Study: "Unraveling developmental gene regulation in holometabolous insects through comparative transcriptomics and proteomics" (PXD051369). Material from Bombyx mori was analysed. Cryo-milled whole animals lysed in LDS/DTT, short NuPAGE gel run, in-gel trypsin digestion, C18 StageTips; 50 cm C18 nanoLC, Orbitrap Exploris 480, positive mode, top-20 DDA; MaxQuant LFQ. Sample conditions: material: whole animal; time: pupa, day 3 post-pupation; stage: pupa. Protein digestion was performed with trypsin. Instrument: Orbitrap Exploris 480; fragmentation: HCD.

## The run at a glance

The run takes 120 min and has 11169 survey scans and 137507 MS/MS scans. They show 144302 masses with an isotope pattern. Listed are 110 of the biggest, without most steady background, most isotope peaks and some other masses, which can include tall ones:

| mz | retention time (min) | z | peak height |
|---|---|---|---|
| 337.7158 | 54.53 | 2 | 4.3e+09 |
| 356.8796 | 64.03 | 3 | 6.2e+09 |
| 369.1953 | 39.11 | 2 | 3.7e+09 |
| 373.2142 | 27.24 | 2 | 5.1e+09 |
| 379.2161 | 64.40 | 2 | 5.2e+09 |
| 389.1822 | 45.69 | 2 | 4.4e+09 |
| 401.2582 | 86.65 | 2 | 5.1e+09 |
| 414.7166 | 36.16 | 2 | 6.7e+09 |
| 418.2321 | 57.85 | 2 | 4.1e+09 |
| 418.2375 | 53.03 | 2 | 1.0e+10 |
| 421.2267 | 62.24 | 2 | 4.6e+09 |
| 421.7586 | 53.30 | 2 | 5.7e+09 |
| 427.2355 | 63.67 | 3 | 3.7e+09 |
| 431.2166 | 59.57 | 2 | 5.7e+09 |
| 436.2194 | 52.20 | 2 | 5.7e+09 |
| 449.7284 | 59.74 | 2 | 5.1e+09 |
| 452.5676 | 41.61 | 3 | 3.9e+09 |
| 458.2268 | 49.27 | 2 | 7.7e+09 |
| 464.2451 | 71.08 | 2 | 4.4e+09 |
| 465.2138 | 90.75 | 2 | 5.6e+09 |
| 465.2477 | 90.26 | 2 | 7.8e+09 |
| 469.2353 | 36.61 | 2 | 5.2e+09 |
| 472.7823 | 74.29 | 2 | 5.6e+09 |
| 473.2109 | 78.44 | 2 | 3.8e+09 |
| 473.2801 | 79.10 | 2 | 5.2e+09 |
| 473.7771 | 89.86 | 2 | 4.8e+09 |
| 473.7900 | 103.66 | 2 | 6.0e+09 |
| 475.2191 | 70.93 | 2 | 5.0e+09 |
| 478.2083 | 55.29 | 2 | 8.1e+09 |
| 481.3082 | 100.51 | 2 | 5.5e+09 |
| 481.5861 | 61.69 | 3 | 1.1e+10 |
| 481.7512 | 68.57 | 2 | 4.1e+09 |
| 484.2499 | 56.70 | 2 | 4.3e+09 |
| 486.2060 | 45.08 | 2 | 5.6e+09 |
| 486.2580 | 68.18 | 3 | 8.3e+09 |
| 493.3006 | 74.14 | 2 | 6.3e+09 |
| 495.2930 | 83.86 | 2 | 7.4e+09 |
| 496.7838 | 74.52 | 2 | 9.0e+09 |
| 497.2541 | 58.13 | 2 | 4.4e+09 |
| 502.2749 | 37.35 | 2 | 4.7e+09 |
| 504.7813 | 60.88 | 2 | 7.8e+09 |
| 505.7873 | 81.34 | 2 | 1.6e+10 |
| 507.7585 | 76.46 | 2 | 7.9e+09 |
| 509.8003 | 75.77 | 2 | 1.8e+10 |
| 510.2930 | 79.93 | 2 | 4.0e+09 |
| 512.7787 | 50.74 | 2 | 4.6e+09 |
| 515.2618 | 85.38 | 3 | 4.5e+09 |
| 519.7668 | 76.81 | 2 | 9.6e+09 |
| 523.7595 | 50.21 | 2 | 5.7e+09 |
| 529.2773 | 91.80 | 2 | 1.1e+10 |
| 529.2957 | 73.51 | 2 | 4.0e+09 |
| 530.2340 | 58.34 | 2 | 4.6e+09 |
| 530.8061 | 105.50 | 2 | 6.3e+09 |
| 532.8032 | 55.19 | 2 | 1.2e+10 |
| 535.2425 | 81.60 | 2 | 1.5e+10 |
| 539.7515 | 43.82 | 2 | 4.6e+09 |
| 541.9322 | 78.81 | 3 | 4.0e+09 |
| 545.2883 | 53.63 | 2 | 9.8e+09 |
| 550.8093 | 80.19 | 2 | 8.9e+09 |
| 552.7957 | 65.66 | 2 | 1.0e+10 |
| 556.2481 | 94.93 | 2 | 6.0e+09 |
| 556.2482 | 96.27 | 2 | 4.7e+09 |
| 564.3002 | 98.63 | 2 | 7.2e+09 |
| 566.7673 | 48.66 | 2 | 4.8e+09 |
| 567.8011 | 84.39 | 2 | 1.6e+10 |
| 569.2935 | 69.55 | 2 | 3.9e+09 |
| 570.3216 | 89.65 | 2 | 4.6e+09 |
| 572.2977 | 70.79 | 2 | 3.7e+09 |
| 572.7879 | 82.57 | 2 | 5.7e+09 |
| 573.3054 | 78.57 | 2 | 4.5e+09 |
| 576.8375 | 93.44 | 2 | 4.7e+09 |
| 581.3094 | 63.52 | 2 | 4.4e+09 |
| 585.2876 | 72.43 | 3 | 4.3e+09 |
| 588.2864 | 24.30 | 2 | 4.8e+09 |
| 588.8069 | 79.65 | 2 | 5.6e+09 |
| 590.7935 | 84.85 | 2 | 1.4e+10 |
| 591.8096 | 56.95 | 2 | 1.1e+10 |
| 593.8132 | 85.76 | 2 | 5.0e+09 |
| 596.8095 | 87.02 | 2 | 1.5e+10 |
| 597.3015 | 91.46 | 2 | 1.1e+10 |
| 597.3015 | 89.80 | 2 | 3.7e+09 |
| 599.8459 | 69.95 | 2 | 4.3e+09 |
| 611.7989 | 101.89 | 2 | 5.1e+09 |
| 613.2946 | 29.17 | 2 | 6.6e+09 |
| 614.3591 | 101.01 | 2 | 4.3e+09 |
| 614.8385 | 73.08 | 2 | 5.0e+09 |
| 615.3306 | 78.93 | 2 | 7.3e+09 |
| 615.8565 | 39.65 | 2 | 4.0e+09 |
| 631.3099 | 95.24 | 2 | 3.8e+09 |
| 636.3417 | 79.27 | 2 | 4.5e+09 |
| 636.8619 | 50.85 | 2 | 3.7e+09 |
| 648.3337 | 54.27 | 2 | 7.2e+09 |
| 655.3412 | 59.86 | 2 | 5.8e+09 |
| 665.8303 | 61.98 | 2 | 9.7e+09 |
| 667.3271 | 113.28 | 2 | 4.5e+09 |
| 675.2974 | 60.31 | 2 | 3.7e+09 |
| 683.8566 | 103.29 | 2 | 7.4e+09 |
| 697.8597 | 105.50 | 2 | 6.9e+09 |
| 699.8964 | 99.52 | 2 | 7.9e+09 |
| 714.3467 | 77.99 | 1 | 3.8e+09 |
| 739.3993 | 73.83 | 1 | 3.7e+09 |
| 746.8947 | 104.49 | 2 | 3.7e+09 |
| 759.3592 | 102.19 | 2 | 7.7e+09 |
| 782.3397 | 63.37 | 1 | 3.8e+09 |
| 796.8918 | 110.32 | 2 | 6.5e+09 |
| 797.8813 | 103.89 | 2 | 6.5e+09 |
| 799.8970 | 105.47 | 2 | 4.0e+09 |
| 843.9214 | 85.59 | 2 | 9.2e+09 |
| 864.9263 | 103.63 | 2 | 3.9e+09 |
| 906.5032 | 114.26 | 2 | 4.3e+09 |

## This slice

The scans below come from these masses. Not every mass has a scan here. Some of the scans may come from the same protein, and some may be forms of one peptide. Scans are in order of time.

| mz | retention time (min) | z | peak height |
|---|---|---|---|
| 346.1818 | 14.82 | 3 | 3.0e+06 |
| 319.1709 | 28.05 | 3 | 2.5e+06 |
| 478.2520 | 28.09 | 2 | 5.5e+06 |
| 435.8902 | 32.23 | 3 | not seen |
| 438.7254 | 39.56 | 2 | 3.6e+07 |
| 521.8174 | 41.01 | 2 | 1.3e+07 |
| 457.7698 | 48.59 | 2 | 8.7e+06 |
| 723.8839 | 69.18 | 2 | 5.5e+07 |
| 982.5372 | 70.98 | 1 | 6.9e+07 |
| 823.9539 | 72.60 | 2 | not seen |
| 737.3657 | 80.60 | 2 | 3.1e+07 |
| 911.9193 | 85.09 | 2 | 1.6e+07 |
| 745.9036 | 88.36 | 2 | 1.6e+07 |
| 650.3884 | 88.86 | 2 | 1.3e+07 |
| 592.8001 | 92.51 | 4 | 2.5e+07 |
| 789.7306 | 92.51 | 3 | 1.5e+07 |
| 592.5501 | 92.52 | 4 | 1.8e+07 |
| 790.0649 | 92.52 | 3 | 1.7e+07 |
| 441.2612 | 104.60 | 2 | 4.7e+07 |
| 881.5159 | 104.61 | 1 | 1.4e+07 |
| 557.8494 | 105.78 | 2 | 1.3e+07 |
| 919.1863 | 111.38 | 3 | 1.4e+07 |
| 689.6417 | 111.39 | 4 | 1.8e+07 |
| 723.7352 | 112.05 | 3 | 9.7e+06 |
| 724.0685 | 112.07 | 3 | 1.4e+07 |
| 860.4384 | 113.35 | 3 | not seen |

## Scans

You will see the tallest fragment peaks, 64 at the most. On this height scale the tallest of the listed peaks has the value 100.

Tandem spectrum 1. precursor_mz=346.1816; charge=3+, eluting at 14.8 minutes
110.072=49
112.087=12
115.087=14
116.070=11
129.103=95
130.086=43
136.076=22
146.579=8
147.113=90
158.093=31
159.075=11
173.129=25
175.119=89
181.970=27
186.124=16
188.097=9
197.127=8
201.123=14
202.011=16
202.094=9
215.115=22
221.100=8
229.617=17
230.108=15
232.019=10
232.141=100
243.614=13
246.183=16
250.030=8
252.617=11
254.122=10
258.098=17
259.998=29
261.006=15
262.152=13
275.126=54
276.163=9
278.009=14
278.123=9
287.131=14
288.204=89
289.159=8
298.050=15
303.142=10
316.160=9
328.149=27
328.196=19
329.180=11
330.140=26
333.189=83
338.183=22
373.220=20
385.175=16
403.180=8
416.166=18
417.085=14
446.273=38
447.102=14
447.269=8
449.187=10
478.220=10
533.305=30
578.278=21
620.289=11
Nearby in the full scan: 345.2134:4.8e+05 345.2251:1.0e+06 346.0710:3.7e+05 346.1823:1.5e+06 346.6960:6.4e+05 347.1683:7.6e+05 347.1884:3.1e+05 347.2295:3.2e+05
Identified fragments: 110.072 [immonium H], 112.087 [immonium R-17], 129.103 [y1-18], 130.086 [y1-17], 147.113 [y1], 243.614 [b5-18^2], 252.617 [b5^2], 275.126 [b2], 303.142 [b6^2], 533.305 [y4]
Proposed peptide: HHSAATERK (35%)
Protein: Gustatory receptor (Gr9, B3GTD7), if the peptide is right

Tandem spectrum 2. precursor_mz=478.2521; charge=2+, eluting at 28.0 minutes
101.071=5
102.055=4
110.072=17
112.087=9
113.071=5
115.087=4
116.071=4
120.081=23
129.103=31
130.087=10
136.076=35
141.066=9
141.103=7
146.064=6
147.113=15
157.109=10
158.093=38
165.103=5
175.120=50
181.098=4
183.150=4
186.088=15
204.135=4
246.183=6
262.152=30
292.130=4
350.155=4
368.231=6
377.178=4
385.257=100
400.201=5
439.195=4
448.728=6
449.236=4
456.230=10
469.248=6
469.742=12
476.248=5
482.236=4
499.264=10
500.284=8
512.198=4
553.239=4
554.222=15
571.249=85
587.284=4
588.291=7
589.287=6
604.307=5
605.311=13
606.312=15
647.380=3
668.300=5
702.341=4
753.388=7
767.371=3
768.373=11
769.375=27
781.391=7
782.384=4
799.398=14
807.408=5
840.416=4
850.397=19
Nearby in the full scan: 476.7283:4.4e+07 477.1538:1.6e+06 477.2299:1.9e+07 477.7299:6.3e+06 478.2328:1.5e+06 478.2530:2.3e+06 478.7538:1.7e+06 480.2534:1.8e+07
Identified fragments: 112.087 [immonium R-17], 157.109 [y1-18], 158.093 [y1-17], 175.120 [y1], 368.231 [y3-17], 385.257 [y3], 400.201 [y7^2], 439.195 [b4-17], 469.248 [prec-18^2], 469.742 [prec-17^2], 500.284 [y4], 512.198 [int. PSDDP], 553.239 [b5-18], 554.222 [b5-17], 571.249 [b5], 668.300 [b6], 702.341 [y6], 753.388 [a7], 781.391 [b7], 799.398 [y7]
Proposed peptide: RPSDDPLR (99%)
Protein: Proteasome inhibitor PI31 subunit (101736771, A0A8R1WJR8)

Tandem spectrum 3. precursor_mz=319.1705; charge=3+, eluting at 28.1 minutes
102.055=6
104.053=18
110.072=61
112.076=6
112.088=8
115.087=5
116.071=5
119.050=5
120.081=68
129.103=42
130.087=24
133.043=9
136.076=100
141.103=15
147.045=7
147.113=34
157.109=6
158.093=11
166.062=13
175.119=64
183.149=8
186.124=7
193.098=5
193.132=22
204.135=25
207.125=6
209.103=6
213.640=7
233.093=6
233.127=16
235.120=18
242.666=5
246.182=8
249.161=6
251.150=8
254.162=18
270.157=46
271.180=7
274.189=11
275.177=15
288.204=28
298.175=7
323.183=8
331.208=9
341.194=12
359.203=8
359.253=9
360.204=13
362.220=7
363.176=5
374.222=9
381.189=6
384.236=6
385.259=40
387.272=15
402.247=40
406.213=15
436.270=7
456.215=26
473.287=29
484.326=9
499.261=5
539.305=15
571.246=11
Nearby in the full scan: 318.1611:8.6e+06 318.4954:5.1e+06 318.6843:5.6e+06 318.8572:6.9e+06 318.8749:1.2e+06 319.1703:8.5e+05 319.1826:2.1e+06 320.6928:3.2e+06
The same neutral mass as scan 2, at another charge and at about the same time. Recurring here: that scan's b5, y1 and y3.
Identified fragments: 112.088 [immonium R-17], 157.109 [y1-18], 158.093 [y1-17], 175.119 [y1], 193.132 [y3^2], 254.162 [b2], 271.180 [y2-17], 288.204 [y2], 323.183 [b3-18], 341.194 [b3], 385.259 [y3], 571.246 [b5]
Proposed peptide: RPSDDPLR (99%)
Protein: Proteasome inhibitor PI31 subunit (101736771, A0A8R1WJR8)

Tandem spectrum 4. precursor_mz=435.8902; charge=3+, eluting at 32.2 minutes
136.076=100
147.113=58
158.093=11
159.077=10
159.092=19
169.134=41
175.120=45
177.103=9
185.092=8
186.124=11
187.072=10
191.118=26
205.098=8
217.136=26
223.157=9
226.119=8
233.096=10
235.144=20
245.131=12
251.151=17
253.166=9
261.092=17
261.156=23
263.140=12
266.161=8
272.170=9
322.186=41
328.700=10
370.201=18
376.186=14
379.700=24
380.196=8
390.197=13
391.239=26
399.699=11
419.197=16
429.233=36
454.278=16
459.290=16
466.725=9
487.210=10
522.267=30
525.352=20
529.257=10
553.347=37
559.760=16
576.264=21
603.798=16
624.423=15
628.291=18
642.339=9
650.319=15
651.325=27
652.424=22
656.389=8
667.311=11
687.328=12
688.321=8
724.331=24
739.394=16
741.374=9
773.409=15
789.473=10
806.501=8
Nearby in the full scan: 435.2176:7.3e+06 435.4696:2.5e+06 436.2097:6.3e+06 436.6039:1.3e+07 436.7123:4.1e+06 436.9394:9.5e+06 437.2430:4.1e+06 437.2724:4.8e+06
Identified fragments: 136.076 [immonium Y], 158.093 [y1-17], 175.120 [y1], 235.144 [a2], 245.131 [b2-18], 263.140 [b2], 272.170 [y2], 322.186 [y5^2], 379.700 [y6^2], 429.233 [y7^2], 522.267 [y9^2], 603.798 [y10^2]
Proposed peptide: VYADVN[+0.9840]SQRPR (98%)
Protein: Casein kinase II subunit alpha (692502, A0A8R2C7Z9)

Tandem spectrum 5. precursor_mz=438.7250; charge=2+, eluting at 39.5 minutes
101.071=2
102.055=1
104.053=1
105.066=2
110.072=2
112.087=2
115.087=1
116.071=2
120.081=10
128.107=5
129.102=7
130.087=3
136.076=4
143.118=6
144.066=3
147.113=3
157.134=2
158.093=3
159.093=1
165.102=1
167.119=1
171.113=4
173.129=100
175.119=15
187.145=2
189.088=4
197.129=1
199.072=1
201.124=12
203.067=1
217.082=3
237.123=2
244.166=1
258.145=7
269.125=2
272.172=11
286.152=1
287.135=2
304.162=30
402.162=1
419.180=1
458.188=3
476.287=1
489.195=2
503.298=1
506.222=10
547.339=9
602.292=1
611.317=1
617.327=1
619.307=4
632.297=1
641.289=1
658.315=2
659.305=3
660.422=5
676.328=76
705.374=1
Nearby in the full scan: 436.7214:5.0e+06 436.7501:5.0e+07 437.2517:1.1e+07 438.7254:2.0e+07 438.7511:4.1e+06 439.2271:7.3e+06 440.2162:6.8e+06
Identified fragments: 102.055 [immonium E], 112.087 [immonium R-17], 143.118 [int. IG-28], 158.093 [y1-17], 171.113 [int. IG], 173.129 [a2], 175.119 [y1], 201.124 [b2], 203.067 [int. SD], 258.145 [b3], 286.152 [y2-18], 287.135 [y2-17], 304.162 [y2], 402.162 [y3-17], 489.195 [y4-17], 506.222 [y4], 619.307 [y5], 658.315 [y6-18], 659.305 [y6-17], 676.328 [y6]
Proposed peptide: SIGLSDER (99%)
Protein: Proteasome inhibitor PI31 subunit (101736771, A0A8R1WJR8)

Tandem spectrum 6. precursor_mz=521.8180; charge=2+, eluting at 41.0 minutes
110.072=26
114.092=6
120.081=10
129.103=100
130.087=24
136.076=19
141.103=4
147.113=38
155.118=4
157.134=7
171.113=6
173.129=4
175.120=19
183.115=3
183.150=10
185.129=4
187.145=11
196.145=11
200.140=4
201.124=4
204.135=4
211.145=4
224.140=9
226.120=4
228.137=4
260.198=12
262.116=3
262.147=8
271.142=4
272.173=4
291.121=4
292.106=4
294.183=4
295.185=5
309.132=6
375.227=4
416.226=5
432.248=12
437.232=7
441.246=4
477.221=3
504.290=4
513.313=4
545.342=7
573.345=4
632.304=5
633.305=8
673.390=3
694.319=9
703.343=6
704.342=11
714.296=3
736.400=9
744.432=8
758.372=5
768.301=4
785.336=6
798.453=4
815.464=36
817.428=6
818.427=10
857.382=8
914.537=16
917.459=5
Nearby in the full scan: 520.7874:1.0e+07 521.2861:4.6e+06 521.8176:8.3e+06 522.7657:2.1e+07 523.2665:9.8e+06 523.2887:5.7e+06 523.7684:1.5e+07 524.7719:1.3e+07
Identified fragments: 129.103 [y1-18], 130.087 [y1-17], 147.113 [y1], 211.145 [b2-17], 271.142 [int. AAQ], 375.227 [y3], 432.248 [y4], 513.313 [prec-17^2], 545.342 [y5], 673.390 [y6], 744.432 [y7], 798.453 [y8-17], 815.464 [y8], 914.537 [y9]
Proposed peptide: KVAAQLGLDK (99%)
Protein: HIT domain-containing protein (693069, A0A8R2C9G6)

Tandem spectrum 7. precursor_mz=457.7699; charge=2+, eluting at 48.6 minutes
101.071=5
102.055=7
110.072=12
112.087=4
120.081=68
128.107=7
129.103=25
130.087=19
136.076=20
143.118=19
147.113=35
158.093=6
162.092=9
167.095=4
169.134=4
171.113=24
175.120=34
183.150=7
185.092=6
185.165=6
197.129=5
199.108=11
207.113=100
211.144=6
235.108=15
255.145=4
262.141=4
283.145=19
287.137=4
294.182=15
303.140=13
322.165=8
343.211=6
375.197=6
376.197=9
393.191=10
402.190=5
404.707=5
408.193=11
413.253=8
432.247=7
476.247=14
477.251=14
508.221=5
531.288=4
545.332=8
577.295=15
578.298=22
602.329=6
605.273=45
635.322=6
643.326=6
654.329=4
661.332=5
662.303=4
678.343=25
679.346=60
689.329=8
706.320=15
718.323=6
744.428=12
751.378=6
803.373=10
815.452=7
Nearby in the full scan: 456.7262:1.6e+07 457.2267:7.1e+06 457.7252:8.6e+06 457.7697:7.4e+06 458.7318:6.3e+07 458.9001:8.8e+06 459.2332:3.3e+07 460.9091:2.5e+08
Relative to scan 6, this peptide measures about 128.10 Da lighter. Shared peaks include scan 6's y1, y4, y5 and y7.
Identified fragments: 101.071 [immonium Q], 129.103 [y1-18], 130.087 [y1-17], 143.118 [a2], 147.113 [y1], 171.113 [b2], 262.141 [y2], 432.247 [y4], 545.332 [y5], 744.428 [y7]
Proposed peptide: VAAQLGLDK (99%)
Protein: HIT domain-containing protein (693069, A0A8R2C9G6)

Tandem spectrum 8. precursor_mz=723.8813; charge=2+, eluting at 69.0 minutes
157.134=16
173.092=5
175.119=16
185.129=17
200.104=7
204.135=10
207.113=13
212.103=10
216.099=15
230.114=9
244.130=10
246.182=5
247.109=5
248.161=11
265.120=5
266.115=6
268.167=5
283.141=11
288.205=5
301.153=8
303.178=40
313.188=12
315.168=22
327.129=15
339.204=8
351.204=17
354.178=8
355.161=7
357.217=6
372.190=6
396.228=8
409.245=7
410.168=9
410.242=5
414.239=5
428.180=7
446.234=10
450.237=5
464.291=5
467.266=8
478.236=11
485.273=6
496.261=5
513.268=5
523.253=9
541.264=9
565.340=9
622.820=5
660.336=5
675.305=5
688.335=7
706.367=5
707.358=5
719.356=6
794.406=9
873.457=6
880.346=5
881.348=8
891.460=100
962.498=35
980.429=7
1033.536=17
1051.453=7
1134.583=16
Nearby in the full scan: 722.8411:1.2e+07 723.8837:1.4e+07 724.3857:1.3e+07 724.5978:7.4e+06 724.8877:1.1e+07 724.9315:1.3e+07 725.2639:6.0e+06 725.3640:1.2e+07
Identified fragments: 157.134 [a2], 173.092 [int. TA], 185.129 [b2], 200.104 [int. AQ], 204.135 [y2], 212.103 [int. PGG], 230.114 [int. QT], 244.130 [int. TAA], 283.141 [int. APGG], 301.153 [int. AQT], 313.188 [b3], 327.129 [int. PGGD], 351.204 [y3], 372.190 [int. AQTA], 396.228 [b4-18], 414.239 [b4], 428.180 [int. PGGDT], 446.234 [y9^2], 464.291 [y4], 467.266 [b5-18], 485.273 [b5], 541.264 [int. PGGDTI], 565.340 [y5], 622.820 [y13-18^2], 794.406 [y8], 873.457 [y9-18], 891.460 [y9], 962.498 [y10], 1033.536 [y11], 1134.583 [y12]
Proposed peptide: LAQTAAPGGDTIFGK (99%)
Protein: HIT domain-containing protein (693069, A0A8R2C9G6)

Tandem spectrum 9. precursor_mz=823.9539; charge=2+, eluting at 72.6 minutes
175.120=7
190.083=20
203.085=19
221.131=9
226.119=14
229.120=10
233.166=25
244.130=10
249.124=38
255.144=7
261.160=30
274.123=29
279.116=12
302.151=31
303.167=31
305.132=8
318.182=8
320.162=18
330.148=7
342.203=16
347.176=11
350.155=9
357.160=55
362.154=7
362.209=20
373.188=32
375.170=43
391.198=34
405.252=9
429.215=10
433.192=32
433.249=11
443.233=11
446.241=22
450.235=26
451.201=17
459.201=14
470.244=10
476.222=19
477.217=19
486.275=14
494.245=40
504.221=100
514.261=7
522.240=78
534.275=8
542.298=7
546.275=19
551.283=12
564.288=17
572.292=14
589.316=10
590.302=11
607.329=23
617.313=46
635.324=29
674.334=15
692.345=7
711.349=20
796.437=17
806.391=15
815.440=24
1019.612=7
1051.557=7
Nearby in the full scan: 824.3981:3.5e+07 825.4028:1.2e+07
Identified fragments: 175.120 [y1], 255.144 [y2-17], 514.261 [b4], 815.440 [prec-17^2], 1019.612 [y11], 1051.557 [b10]
Proposed peptide: RDIENPGLGVPGGLPR (90%)
Protein: Proteasome inhibitor PI31 subunit (101736771, A0A8R1WJR8)

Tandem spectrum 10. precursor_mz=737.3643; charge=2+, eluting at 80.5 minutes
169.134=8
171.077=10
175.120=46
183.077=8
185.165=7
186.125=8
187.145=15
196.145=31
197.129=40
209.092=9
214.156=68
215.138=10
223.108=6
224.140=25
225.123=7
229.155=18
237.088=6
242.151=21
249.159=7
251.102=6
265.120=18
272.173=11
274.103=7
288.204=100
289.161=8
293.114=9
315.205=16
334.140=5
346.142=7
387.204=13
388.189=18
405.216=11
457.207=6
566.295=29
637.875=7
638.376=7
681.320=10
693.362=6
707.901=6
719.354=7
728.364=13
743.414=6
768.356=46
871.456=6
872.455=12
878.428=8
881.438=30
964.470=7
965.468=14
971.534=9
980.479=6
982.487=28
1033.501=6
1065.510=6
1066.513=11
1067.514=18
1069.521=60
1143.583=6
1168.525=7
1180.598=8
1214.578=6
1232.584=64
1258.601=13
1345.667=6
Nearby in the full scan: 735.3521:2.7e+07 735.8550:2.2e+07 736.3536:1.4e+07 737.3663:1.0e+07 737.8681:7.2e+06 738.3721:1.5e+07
Identified fragments: 175.120 [y1], 187.145 [int. TL-28], 197.129 [int. TL-18], 214.156 [a2], 215.138 [int. TL], 223.108 [int. YS-28], 224.140 [b2-18], 225.123 [b2-17], 242.151 [b2], 251.102 [int. YS], 288.204 [y2], 387.204 [b3-18], 388.189 [b3-17], 405.216 [b3], 566.295 [y4], 681.320 [y5], 728.364 [prec-18^2], 768.356 [y6], 881.438 [y7], 964.470 [y8-18], 965.468 [y8-17], 982.487 [y8], 1069.521 [y9], 1168.525 [b10-18], 1214.578 [y10-18], 1232.584 [y10], 1345.667 [y11]
Proposed peptide: QLYSTLSDYDIR (99%)
Protein: Casein kinase II subunit alpha (692502, A0A8R2C7Z9)

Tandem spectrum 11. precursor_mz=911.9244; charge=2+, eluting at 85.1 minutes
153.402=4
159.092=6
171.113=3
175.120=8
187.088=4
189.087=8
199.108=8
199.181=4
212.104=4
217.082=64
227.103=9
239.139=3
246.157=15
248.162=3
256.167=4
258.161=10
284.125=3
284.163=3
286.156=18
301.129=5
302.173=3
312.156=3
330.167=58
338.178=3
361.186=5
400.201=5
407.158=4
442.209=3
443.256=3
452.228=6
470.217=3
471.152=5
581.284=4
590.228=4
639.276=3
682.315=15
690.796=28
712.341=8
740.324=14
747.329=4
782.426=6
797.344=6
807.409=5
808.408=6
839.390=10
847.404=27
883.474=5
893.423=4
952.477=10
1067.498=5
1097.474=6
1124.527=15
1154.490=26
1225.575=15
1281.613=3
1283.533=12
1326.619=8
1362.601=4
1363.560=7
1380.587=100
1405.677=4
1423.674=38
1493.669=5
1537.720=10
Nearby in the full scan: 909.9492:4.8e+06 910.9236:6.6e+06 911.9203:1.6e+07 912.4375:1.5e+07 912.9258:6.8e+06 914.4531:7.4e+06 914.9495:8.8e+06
Identified fragments: 159.092 [immonium W], 175.120 [y1], 189.087 [a2], 199.108 [int. PE-28], 217.082 [b2], 227.103 [int. PE], 284.125 [int. PEG], 301.129 [int. WN], 302.173 [a3], 312.156 [b3-18], 330.167 [b3], 407.158 [int. ENY], 443.256 [b4], 452.228 [y3], 682.315 [y5], 690.796 [y11^2], 797.344 [y6], 1097.474 [y8], 1154.490 [y9], 1283.533 [y10], 1363.560 [y11-17], 1380.587 [y11], 1493.669 [y12]
Proposed peptide: SELLPEGWNDTENYR (90%)
Protein: Proteasome inhibitor PI31 subunit (101736771, A0A8R1WJR8)

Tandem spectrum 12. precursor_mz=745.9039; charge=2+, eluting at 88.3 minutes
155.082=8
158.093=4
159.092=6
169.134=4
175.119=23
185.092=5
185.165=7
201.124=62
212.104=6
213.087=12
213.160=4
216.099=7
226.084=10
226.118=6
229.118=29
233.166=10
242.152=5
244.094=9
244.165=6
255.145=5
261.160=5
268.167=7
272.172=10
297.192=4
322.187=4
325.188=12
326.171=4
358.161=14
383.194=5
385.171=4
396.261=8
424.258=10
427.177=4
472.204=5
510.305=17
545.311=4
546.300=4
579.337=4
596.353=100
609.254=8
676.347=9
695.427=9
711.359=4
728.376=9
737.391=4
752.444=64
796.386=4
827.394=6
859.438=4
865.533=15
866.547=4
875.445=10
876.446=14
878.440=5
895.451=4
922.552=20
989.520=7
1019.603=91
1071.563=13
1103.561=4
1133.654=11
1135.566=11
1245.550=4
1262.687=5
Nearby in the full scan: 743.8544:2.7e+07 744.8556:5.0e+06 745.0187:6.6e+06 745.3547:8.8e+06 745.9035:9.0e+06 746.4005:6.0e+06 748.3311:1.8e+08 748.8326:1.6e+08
Compared with scan 9, this peptide measures about 156.10 Da lighter. Shared peaks include that scan's y1 and y11. Shifted by that mass: that scan's b4 to 358.161 (b3 here), b10 to 895.451 (b9 here).
Identified fragments: 155.082 [int. PG], 158.093 [y1-17], 175.119 [y1], 201.124 [a2], 212.104 [int. NP], 216.099 [int. EN-28], 226.084 [int. EN-18], 229.118 [b2], 244.094 [int. EN], 255.145 [y2-17], 268.167 [int. PGL], 272.172 [y2], 325.188 [int. PGLG], 358.161 [b3], 424.258 [int. PGLGV], 472.204 [b4], 510.305 [y11^2], 596.353 [y6], 609.254 [b6-17], 695.427 [y7], 737.391 [prec-17^2], 752.444 [y8], 796.386 [b8], 865.533 [y9], 878.440 [b9-17], 895.451 [b9], 922.552 [y10], 1019.603 [y11], 1133.654 [y12], 1262.687 [y13]
Proposed peptide: DIENPGLGVPGGLPR (99%)
Protein: Proteasome inhibitor PI31 subunit (101736771, A0A8R1WJR8)

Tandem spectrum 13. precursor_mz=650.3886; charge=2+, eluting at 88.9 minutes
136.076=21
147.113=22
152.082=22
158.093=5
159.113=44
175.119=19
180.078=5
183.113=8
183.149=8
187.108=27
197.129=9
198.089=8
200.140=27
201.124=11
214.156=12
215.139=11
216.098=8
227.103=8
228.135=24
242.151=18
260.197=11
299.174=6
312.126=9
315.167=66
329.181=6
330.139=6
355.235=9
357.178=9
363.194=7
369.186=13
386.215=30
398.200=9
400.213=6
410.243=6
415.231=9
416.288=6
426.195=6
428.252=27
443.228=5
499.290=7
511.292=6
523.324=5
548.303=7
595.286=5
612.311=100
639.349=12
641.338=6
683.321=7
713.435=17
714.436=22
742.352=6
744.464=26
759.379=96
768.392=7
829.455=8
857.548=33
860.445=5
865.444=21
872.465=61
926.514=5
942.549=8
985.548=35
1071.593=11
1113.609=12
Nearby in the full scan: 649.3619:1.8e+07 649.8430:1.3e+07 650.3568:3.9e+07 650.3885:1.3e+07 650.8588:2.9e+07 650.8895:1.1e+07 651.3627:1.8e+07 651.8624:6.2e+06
Identified fragments: 147.113 [y1], 198.089 [b3-18], 216.098 [b3], 330.139 [b4], 415.231 [a5], 416.288 [y4], 426.195 [b5-17], 443.228 [b5], 744.464 [y7], 857.548 [y8]
Proposed peptide: GGTNIISLQAVVK (90%)
Protein: Casein kinase II subunit alpha (692502, A0A8R2C7Z9)

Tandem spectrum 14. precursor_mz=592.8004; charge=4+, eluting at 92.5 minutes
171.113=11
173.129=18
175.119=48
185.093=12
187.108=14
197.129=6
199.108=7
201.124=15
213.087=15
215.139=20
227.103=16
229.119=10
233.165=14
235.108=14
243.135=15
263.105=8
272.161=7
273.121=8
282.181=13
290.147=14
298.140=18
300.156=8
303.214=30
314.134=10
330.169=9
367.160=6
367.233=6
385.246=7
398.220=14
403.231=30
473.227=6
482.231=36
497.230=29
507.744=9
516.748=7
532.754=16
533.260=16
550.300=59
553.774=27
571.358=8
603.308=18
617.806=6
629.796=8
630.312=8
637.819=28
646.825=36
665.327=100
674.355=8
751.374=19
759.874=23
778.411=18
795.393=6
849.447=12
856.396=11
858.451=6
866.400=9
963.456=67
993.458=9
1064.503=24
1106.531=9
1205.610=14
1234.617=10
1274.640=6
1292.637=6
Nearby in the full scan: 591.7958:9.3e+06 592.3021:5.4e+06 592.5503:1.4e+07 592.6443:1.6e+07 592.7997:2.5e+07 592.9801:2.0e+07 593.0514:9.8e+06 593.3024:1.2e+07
Identified fragments: 175.119 [y1], 185.093 [int. SP], 187.108 [int. VS], 199.108 [int. PE-28], 201.124 [int. LD-28], 227.103 [int. PE], 229.119 [int. LD], 233.165 [a2], 235.108 [int. DF-28], 263.105 [int. DF], 273.121 [y2-17], 290.147 [y2], 298.140 [int. PEA], 300.156 [int. ALD], 314.134 [int. SPE], 398.220 [b3], 403.231 [y3], 497.230 [b8^2], 550.300 [y4], 553.774 [b9^2], 603.308 [b10^2], 637.819 [b11-18^2], 646.825 [b11^2], 665.327 [y5], 759.874 [b13^2], 778.411 [y6], 795.393 [b14^2], 849.447 [y7], 856.396 [b7], 993.458 [b8], 1106.531 [b9], 1205.610 [b10], 1274.640 [b11-18], 1292.637 [b11]
Proposed peptide: FIHSENQHLVSPEALDFLDR as its M+1 isotope (99%)
Protein: Casein kinase II subunit alpha (692502, A0A8R2C7Z9)

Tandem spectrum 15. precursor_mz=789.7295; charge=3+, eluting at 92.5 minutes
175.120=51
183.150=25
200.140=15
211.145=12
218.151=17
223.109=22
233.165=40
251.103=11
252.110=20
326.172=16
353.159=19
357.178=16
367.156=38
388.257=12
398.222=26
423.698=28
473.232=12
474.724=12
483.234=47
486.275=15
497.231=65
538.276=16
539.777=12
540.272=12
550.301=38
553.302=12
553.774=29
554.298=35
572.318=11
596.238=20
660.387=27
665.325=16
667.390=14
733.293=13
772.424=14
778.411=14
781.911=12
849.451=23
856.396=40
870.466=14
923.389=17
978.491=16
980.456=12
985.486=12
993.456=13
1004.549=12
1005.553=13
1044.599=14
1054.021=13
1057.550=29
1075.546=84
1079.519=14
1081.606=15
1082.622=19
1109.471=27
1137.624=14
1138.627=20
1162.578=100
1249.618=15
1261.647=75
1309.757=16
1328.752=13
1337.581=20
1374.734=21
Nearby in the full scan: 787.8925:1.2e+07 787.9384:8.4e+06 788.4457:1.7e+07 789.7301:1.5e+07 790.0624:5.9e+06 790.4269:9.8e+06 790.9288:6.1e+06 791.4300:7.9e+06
Identified fragments: 175.120 [y1], 233.165 [a2], 398.222 [b3], 497.231 [b8^2], 538.276 [y9^2], 550.301 [y4], 553.774 [b9^2], 665.325 [y5], 778.411 [y6], 849.451 [y7], 856.396 [b7], 978.491 [y8], 985.486 [y17^2], 993.456 [b8], 1054.021 [y18^2], 1075.546 [y9], 1162.578 [y10], 1261.647 [y11], 1374.734 [y12]
Proposed peptide: FIHSENQHLVSPEALDFLDR (99%)
Protein: Casein kinase II subunit alpha (692502, A0A8R2C7Z9)
Looks chimeric with: HNGNISLEDVIGIAK (2+), giving 218.151 [y2], 252.110 [b2], 388.257 [y4], 1044.599 [y10], 1079.519 [b10], 1249.618 [b12], 1328.752 [y13]

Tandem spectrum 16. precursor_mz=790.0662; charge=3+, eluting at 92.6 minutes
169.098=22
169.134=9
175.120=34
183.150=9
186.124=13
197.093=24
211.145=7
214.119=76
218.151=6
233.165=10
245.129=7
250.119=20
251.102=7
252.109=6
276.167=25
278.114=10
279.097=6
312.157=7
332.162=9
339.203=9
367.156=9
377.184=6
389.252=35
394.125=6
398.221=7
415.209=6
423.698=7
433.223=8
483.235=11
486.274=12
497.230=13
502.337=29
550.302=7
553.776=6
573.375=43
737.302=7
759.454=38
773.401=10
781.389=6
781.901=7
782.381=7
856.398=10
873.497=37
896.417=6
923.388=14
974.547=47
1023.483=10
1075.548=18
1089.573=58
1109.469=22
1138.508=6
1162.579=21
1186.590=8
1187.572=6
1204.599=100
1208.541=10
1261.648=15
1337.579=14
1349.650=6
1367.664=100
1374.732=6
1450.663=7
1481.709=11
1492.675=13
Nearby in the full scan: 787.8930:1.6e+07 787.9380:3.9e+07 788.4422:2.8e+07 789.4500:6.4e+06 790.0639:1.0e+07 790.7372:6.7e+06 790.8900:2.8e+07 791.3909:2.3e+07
Identified fragments: 175.120 [y1], 233.165 [a2], 398.221 [b3], 497.230 [b8^2], 550.302 [y4], 553.776 [b9^2], 856.398 [b7], 1075.548 [y9], 1162.579 [y10], 1261.648 [y11], 1374.732 [y12]
Proposed peptide: FIHSENQHLVSPEALDFLDR as its M+1 isotope (90%)
Protein: Casein kinase II subunit alpha (692502, A0A8R2C7Z9)

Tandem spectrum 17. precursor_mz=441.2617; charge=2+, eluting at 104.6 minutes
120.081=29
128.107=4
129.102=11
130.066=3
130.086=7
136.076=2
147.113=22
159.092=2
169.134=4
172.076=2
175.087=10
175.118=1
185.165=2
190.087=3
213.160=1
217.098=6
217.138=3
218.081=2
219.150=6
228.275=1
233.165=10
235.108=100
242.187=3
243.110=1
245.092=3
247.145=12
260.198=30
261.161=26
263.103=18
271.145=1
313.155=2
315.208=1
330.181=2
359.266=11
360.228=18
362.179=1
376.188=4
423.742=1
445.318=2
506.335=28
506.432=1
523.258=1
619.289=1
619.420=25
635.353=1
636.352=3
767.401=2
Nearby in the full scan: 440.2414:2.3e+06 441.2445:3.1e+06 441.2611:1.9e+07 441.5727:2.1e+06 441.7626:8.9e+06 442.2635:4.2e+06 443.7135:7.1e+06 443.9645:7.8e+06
Identified fragments: 120.081 [immonium F], 129.102 [y1-18], 130.086 [y1-17], 147.113 [y1], 185.165 [int. VI-28], 213.160 [int. VI], 219.150 [int. FV-28], 233.165 [int. FI-28], 235.108 [a2], 242.187 [y2-18], 245.092 [b2-18], 247.145 [int. FV], 260.198 [y2], 261.161 [int. FI], 263.103 [b2], 359.266 [y3], 360.228 [int. IFV], 376.188 [b3], 506.335 [y4], 523.258 [b4], 619.420 [y5]
Proposed peptide: DFIFVIK (99%)
Protein: Proteasome inhibitor PI31 subunit (101736771, A0A8R1WJR8)

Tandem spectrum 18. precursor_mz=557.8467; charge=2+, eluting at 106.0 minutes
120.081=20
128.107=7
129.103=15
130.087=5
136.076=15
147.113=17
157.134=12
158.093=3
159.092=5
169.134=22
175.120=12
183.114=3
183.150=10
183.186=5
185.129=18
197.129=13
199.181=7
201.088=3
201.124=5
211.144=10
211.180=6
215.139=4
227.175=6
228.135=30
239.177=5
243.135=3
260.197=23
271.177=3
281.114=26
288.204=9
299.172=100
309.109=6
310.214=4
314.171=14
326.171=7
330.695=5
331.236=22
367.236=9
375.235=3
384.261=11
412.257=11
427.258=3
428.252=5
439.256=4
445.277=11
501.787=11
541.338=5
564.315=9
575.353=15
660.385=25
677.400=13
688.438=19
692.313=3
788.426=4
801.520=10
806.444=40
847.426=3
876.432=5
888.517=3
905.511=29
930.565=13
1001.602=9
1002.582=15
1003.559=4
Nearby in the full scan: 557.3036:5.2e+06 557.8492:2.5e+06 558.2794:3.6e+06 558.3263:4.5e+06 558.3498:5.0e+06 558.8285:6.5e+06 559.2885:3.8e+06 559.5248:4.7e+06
Identified fragments: 157.134 [a2], 158.093 [y1-17], 175.120 [y1], 185.129 [b2], 314.171 [b3], 375.235 [y3], 427.258 [b4], 575.353 [y5], 688.438 [y6], 801.520 [y7], 930.565 [y8], 1001.602 [y9]
Proposed peptide: IAEIISLLSR (95%)
Protein: Uncharacterized protein (692572, A0A8R2G802)

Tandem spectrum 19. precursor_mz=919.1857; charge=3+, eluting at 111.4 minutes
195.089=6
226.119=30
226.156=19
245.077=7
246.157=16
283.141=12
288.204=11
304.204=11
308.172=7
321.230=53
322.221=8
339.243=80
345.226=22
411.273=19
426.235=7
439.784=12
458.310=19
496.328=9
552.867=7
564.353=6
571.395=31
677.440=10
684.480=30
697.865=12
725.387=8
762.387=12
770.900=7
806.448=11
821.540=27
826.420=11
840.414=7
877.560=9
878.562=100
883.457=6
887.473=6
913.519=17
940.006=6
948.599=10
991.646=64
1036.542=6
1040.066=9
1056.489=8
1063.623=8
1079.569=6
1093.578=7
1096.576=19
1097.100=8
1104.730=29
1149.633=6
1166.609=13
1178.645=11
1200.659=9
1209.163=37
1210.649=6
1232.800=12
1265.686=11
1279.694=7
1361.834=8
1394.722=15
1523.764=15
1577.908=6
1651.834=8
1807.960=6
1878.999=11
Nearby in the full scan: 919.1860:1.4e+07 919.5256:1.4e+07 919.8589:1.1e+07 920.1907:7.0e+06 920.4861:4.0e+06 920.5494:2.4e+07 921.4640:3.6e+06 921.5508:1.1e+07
Identified fragments: 195.089 [int. GH], 226.119 [int. PQ], 226.156 [b2], 245.077 [int. DE], 246.157 [y2], 308.172 [int. LGH], 321.230 [b3-18], 339.243 [b3], 345.226 [y3], 411.273 [y7^2], 426.235 [int. PQLS], 439.784 [y8^2], 458.310 [y4], 496.328 [y9^2], 552.867 [y10^2], 564.353 [b5], 571.395 [y5], 677.440 [b6], 684.480 [y6], 697.865 [b13^2], 762.387 [b14^2], 806.448 [y22^3], 821.540 [y7], 826.420 [b15^2], 877.560 [b8], 878.562 [y8], 913.519 [prec-17^3], 940.006 [y17^2], 948.599 [b9], 991.646 [y9], 1036.542 [b19^2], 1040.066 [y19^2], 1063.623 [b10], 1104.730 [y10], 1149.633 [b21^2], 1178.645 [b11], 1200.659 [y22-17^2], 1209.163 [y22^2], 1232.800 [y11], 1279.694 [b12], 1361.834 [y12], 1394.722 [b13], 1523.764 [b14], 1577.908 [y14], 1651.834 [b15], 1807.960 [y16], 1878.999 [y17]
Proposed peptide: KPIPQLSLADDTDEQLLGHLLIVAR (99%)
Protein: HIT domain-containing protein (693069, A0A8R2C9G6)

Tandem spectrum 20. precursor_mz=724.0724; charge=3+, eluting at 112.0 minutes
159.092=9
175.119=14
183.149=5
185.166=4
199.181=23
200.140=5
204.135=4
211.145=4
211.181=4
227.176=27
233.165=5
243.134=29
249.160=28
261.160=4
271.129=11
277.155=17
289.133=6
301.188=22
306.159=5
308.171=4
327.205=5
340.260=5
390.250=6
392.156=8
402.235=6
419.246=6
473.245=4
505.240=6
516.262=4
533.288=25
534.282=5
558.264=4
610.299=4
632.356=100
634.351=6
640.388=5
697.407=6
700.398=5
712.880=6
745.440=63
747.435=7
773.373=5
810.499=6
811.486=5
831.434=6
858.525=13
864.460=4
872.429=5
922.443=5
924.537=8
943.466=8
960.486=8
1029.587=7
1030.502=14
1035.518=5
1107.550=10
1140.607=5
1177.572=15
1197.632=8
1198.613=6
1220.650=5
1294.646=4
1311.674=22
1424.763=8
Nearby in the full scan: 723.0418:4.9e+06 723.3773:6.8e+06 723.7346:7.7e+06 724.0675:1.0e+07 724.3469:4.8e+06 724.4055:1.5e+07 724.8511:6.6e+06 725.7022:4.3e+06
Identified fragments: 175.119 [y1], 199.181 [int. IL-28], 227.176 [int. IL], 249.160 [a2], 277.155 [b2], 289.133 [y2-17], 306.159 [y2], 308.171 [y5-17^2], 327.205 [int. IVN], 419.246 [y3], 516.262 [y4-17], 533.288 [y4], 632.356 [y5], 640.388 [b5], 697.407 [b6], 712.880 [b13^2], 745.440 [y6], 810.499 [b7], 858.525 [y7], 924.537 [b8], 1029.587 [y9], 1140.607 [b10], 1197.632 [b11], 1294.646 [b12-17], 1311.674 [b12], 1424.763 [b13]
Proposed peptide: LYILHGLNTDGNLIVNLMR as its M+1 isotope (99%)
Protein: Proteasome inhibitor PI31 subunit (101736771, A0A8R1WJR8)

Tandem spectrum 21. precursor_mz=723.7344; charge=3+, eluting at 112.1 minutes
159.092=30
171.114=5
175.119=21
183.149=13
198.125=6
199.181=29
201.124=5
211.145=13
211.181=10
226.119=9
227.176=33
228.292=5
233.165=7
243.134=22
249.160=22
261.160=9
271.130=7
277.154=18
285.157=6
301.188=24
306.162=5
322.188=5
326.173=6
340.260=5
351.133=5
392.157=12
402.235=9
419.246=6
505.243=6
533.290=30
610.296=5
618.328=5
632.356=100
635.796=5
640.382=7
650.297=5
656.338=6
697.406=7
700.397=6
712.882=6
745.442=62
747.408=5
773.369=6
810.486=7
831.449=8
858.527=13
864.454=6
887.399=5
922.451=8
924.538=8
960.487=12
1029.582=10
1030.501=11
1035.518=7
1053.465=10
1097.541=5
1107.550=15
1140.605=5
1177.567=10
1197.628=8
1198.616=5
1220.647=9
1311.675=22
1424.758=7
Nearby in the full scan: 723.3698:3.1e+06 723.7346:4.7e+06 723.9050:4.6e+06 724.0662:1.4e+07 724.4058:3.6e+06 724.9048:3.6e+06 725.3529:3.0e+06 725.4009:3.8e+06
Identified fragments: 171.114 [int. GL], 175.119 [y1], 199.181 [int. IL-28], 227.176 [int. IL], 249.160 [a2], 277.154 [b2], 285.157 [int. GLN], 306.162 [y2], 419.246 [y3], 533.290 [y4], 632.356 [y5], 640.382 [b5], 656.338 [b12^2], 697.406 [b6], 712.882 [b13^2], 745.442 [y6], 810.486 [b7], 858.527 [y7], 924.538 [b8], 1029.582 [y9], 1140.605 [b10], 1197.628 [b11], 1311.675 [b12], 1424.758 [b13]
Proposed peptide: LYILHGLNTDGNLIVNLMR (99%)
Protein: Proteasome inhibitor PI31 subunit (101736771, A0A8R1WJR8)

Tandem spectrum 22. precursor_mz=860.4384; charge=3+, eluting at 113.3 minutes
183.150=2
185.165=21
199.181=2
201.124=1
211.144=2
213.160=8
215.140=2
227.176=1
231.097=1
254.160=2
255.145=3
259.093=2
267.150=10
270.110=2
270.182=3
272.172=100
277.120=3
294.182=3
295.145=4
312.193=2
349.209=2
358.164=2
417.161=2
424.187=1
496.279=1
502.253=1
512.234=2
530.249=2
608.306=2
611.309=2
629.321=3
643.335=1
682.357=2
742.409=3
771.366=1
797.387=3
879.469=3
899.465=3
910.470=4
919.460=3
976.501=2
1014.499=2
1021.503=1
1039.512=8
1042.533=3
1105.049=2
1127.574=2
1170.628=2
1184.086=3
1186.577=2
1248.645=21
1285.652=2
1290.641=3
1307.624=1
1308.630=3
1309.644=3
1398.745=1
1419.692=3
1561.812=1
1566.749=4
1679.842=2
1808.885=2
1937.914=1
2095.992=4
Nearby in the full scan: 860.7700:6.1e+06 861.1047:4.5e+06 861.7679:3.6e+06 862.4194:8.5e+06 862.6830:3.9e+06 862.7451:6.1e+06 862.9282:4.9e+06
Identified fragments: 185.165 [a2], 213.160 [b2], 231.097 [int. TE], 254.160 [y2-18], 255.145 [y2-17], 259.093 [int. EE], 270.182 [b3], 272.172 [y2], 277.120 [int. FE], 358.164 [int. ELD], 417.161 [int. GTEE], 611.309 [b6-18], 629.321 [b6], 643.335 [y10^2], 742.409 [b7], 879.469 [y7], 910.470 [y14-18^2], 919.460 [b15^2], 1042.533 [y8], 1105.049 [y17^2], 1170.628 [y9], 1184.086 [y19^2], 1285.652 [y10], 1398.745 [y11], 1561.812 [y12]
Proposed peptide: VLGTEELFEYLDKYHIELDPR (99%)
Protein: Casein kinase II subunit alpha (692502, A0A8R2C7Z9)

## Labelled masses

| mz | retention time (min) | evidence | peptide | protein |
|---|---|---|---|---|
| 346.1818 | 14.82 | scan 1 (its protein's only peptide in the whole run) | HHSAATERK (only a guess) | Gr9, if the peptide is right (rests on one peptide) |
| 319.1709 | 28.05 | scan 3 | RPSDDPLR | Proteasome inhibitor PI31 subunit (A0A8R1WJR8) |
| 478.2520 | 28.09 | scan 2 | RPSDDPLR | Proteasome inhibitor PI31 subunit (A0A8R1WJR8) |
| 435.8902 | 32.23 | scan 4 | VYADVN[+0.9840]SQRPR | Casein kinase II subunit alpha (A0A8R2C7Z9) |
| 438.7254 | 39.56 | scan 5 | SIGLSDER | Proteasome inhibitor PI31 subunit (A0A8R1WJR8) |
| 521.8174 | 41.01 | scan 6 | KVAAQLGLDK | HIT domain-containing protein (A0A8R2C9G6) |
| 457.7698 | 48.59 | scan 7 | VAAQLGLDK | HIT domain-containing protein (A0A8R2C9G6) |
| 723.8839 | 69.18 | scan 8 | LAQTAAPGGDTIFGK | HIT domain-containing protein (A0A8R2C9G6) |
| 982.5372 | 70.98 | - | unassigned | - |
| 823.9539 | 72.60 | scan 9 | RDIENPGLGVPGGLPR | Proteasome inhibitor PI31 subunit (A0A8R1WJR8) |
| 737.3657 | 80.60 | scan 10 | QLYSTLSDYDIR | Casein kinase II subunit alpha (A0A8R2C7Z9) |
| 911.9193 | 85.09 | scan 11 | SELLPEGWNDTENYR | Proteasome inhibitor PI31 subunit (A0A8R1WJR8) |
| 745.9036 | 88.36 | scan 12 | DIENPGLGVPGGLPR | Proteasome inhibitor PI31 subunit (A0A8R1WJR8) |
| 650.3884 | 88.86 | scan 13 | GGTNIISLQAVVK | Casein kinase II subunit alpha (A0A8R2C7Z9) |
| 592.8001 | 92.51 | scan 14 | FIHSENQHLVSPEALDFLDR as its M+1 isotope | Casein kinase II subunit alpha (A0A8R2C7Z9) |
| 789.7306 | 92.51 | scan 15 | FIHSENQHLVSPEALDFLDR | Casein kinase II subunit alpha (A0A8R2C7Z9) |
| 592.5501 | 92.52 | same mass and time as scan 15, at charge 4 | FIHSENQHLVSPEALDFLDR | Casein kinase II subunit alpha (A0A8R2C7Z9) |
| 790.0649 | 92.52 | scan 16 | FIHSENQHLVSPEALDFLDR as its M+1 isotope | Casein kinase II subunit alpha (A0A8R2C7Z9) |
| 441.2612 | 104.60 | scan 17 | DFIFVIK | Proteasome inhibitor PI31 subunit (A0A8R1WJR8) |
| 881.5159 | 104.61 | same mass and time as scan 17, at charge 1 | DFIFVIK | Proteasome inhibitor PI31 subunit (A0A8R1WJR8) |
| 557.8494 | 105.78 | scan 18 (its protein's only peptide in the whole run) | IAEIISLLSR | Uncharacterized protein (A0A8R2G802) (rests on one peptide) |
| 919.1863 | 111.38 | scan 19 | KPIPQLSLADDTDEQLLGHLLIVAR | HIT domain-containing protein (A0A8R2C9G6) |
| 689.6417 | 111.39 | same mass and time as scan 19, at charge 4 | KPIPQLSLADDTDEQLLGHLLIVAR | HIT domain-containing protein (A0A8R2C9G6) |
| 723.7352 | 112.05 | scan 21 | LYILHGLNTDGNLIVNLMR | Proteasome inhibitor PI31 subunit (A0A8R1WJR8) |
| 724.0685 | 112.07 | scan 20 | LYILHGLNTDGNLIVNLMR as its M+1 isotope | Proteasome inhibitor PI31 subunit (A0A8R1WJR8) |
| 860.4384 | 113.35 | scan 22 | VLGTEELFEYLDKYHIELDPR | Casein kinase II subunit alpha (A0A8R2C7Z9) |

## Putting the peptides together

- Scans 2, 3, 5, 9, 11, 12, 17, 20 and 21: 7 peptides of Proteasome inhibitor PI31 subunit (101736771, A0A8R1WJR8). These scans cover residues 42-49, 58-72, 81-99, 132-138, 166-173 and 222-237 of its 282 residues.
- Scans 4, 10, 13, 14, 15, 16 and 22: 5 peptides of Casein kinase II subunit alpha (692502, A0A8R2C7Z9). These scans cover residues 39-49, 118-130, 151-162, 276-296 and 312-331 of its 381 residues.
- Scans 6, 7, 8 and 19: 4 peptides of HIT domain-containing protein (693069, A0A8R2C9G6). These scans cover residues 8-22 and 59-93 of its 128 residues.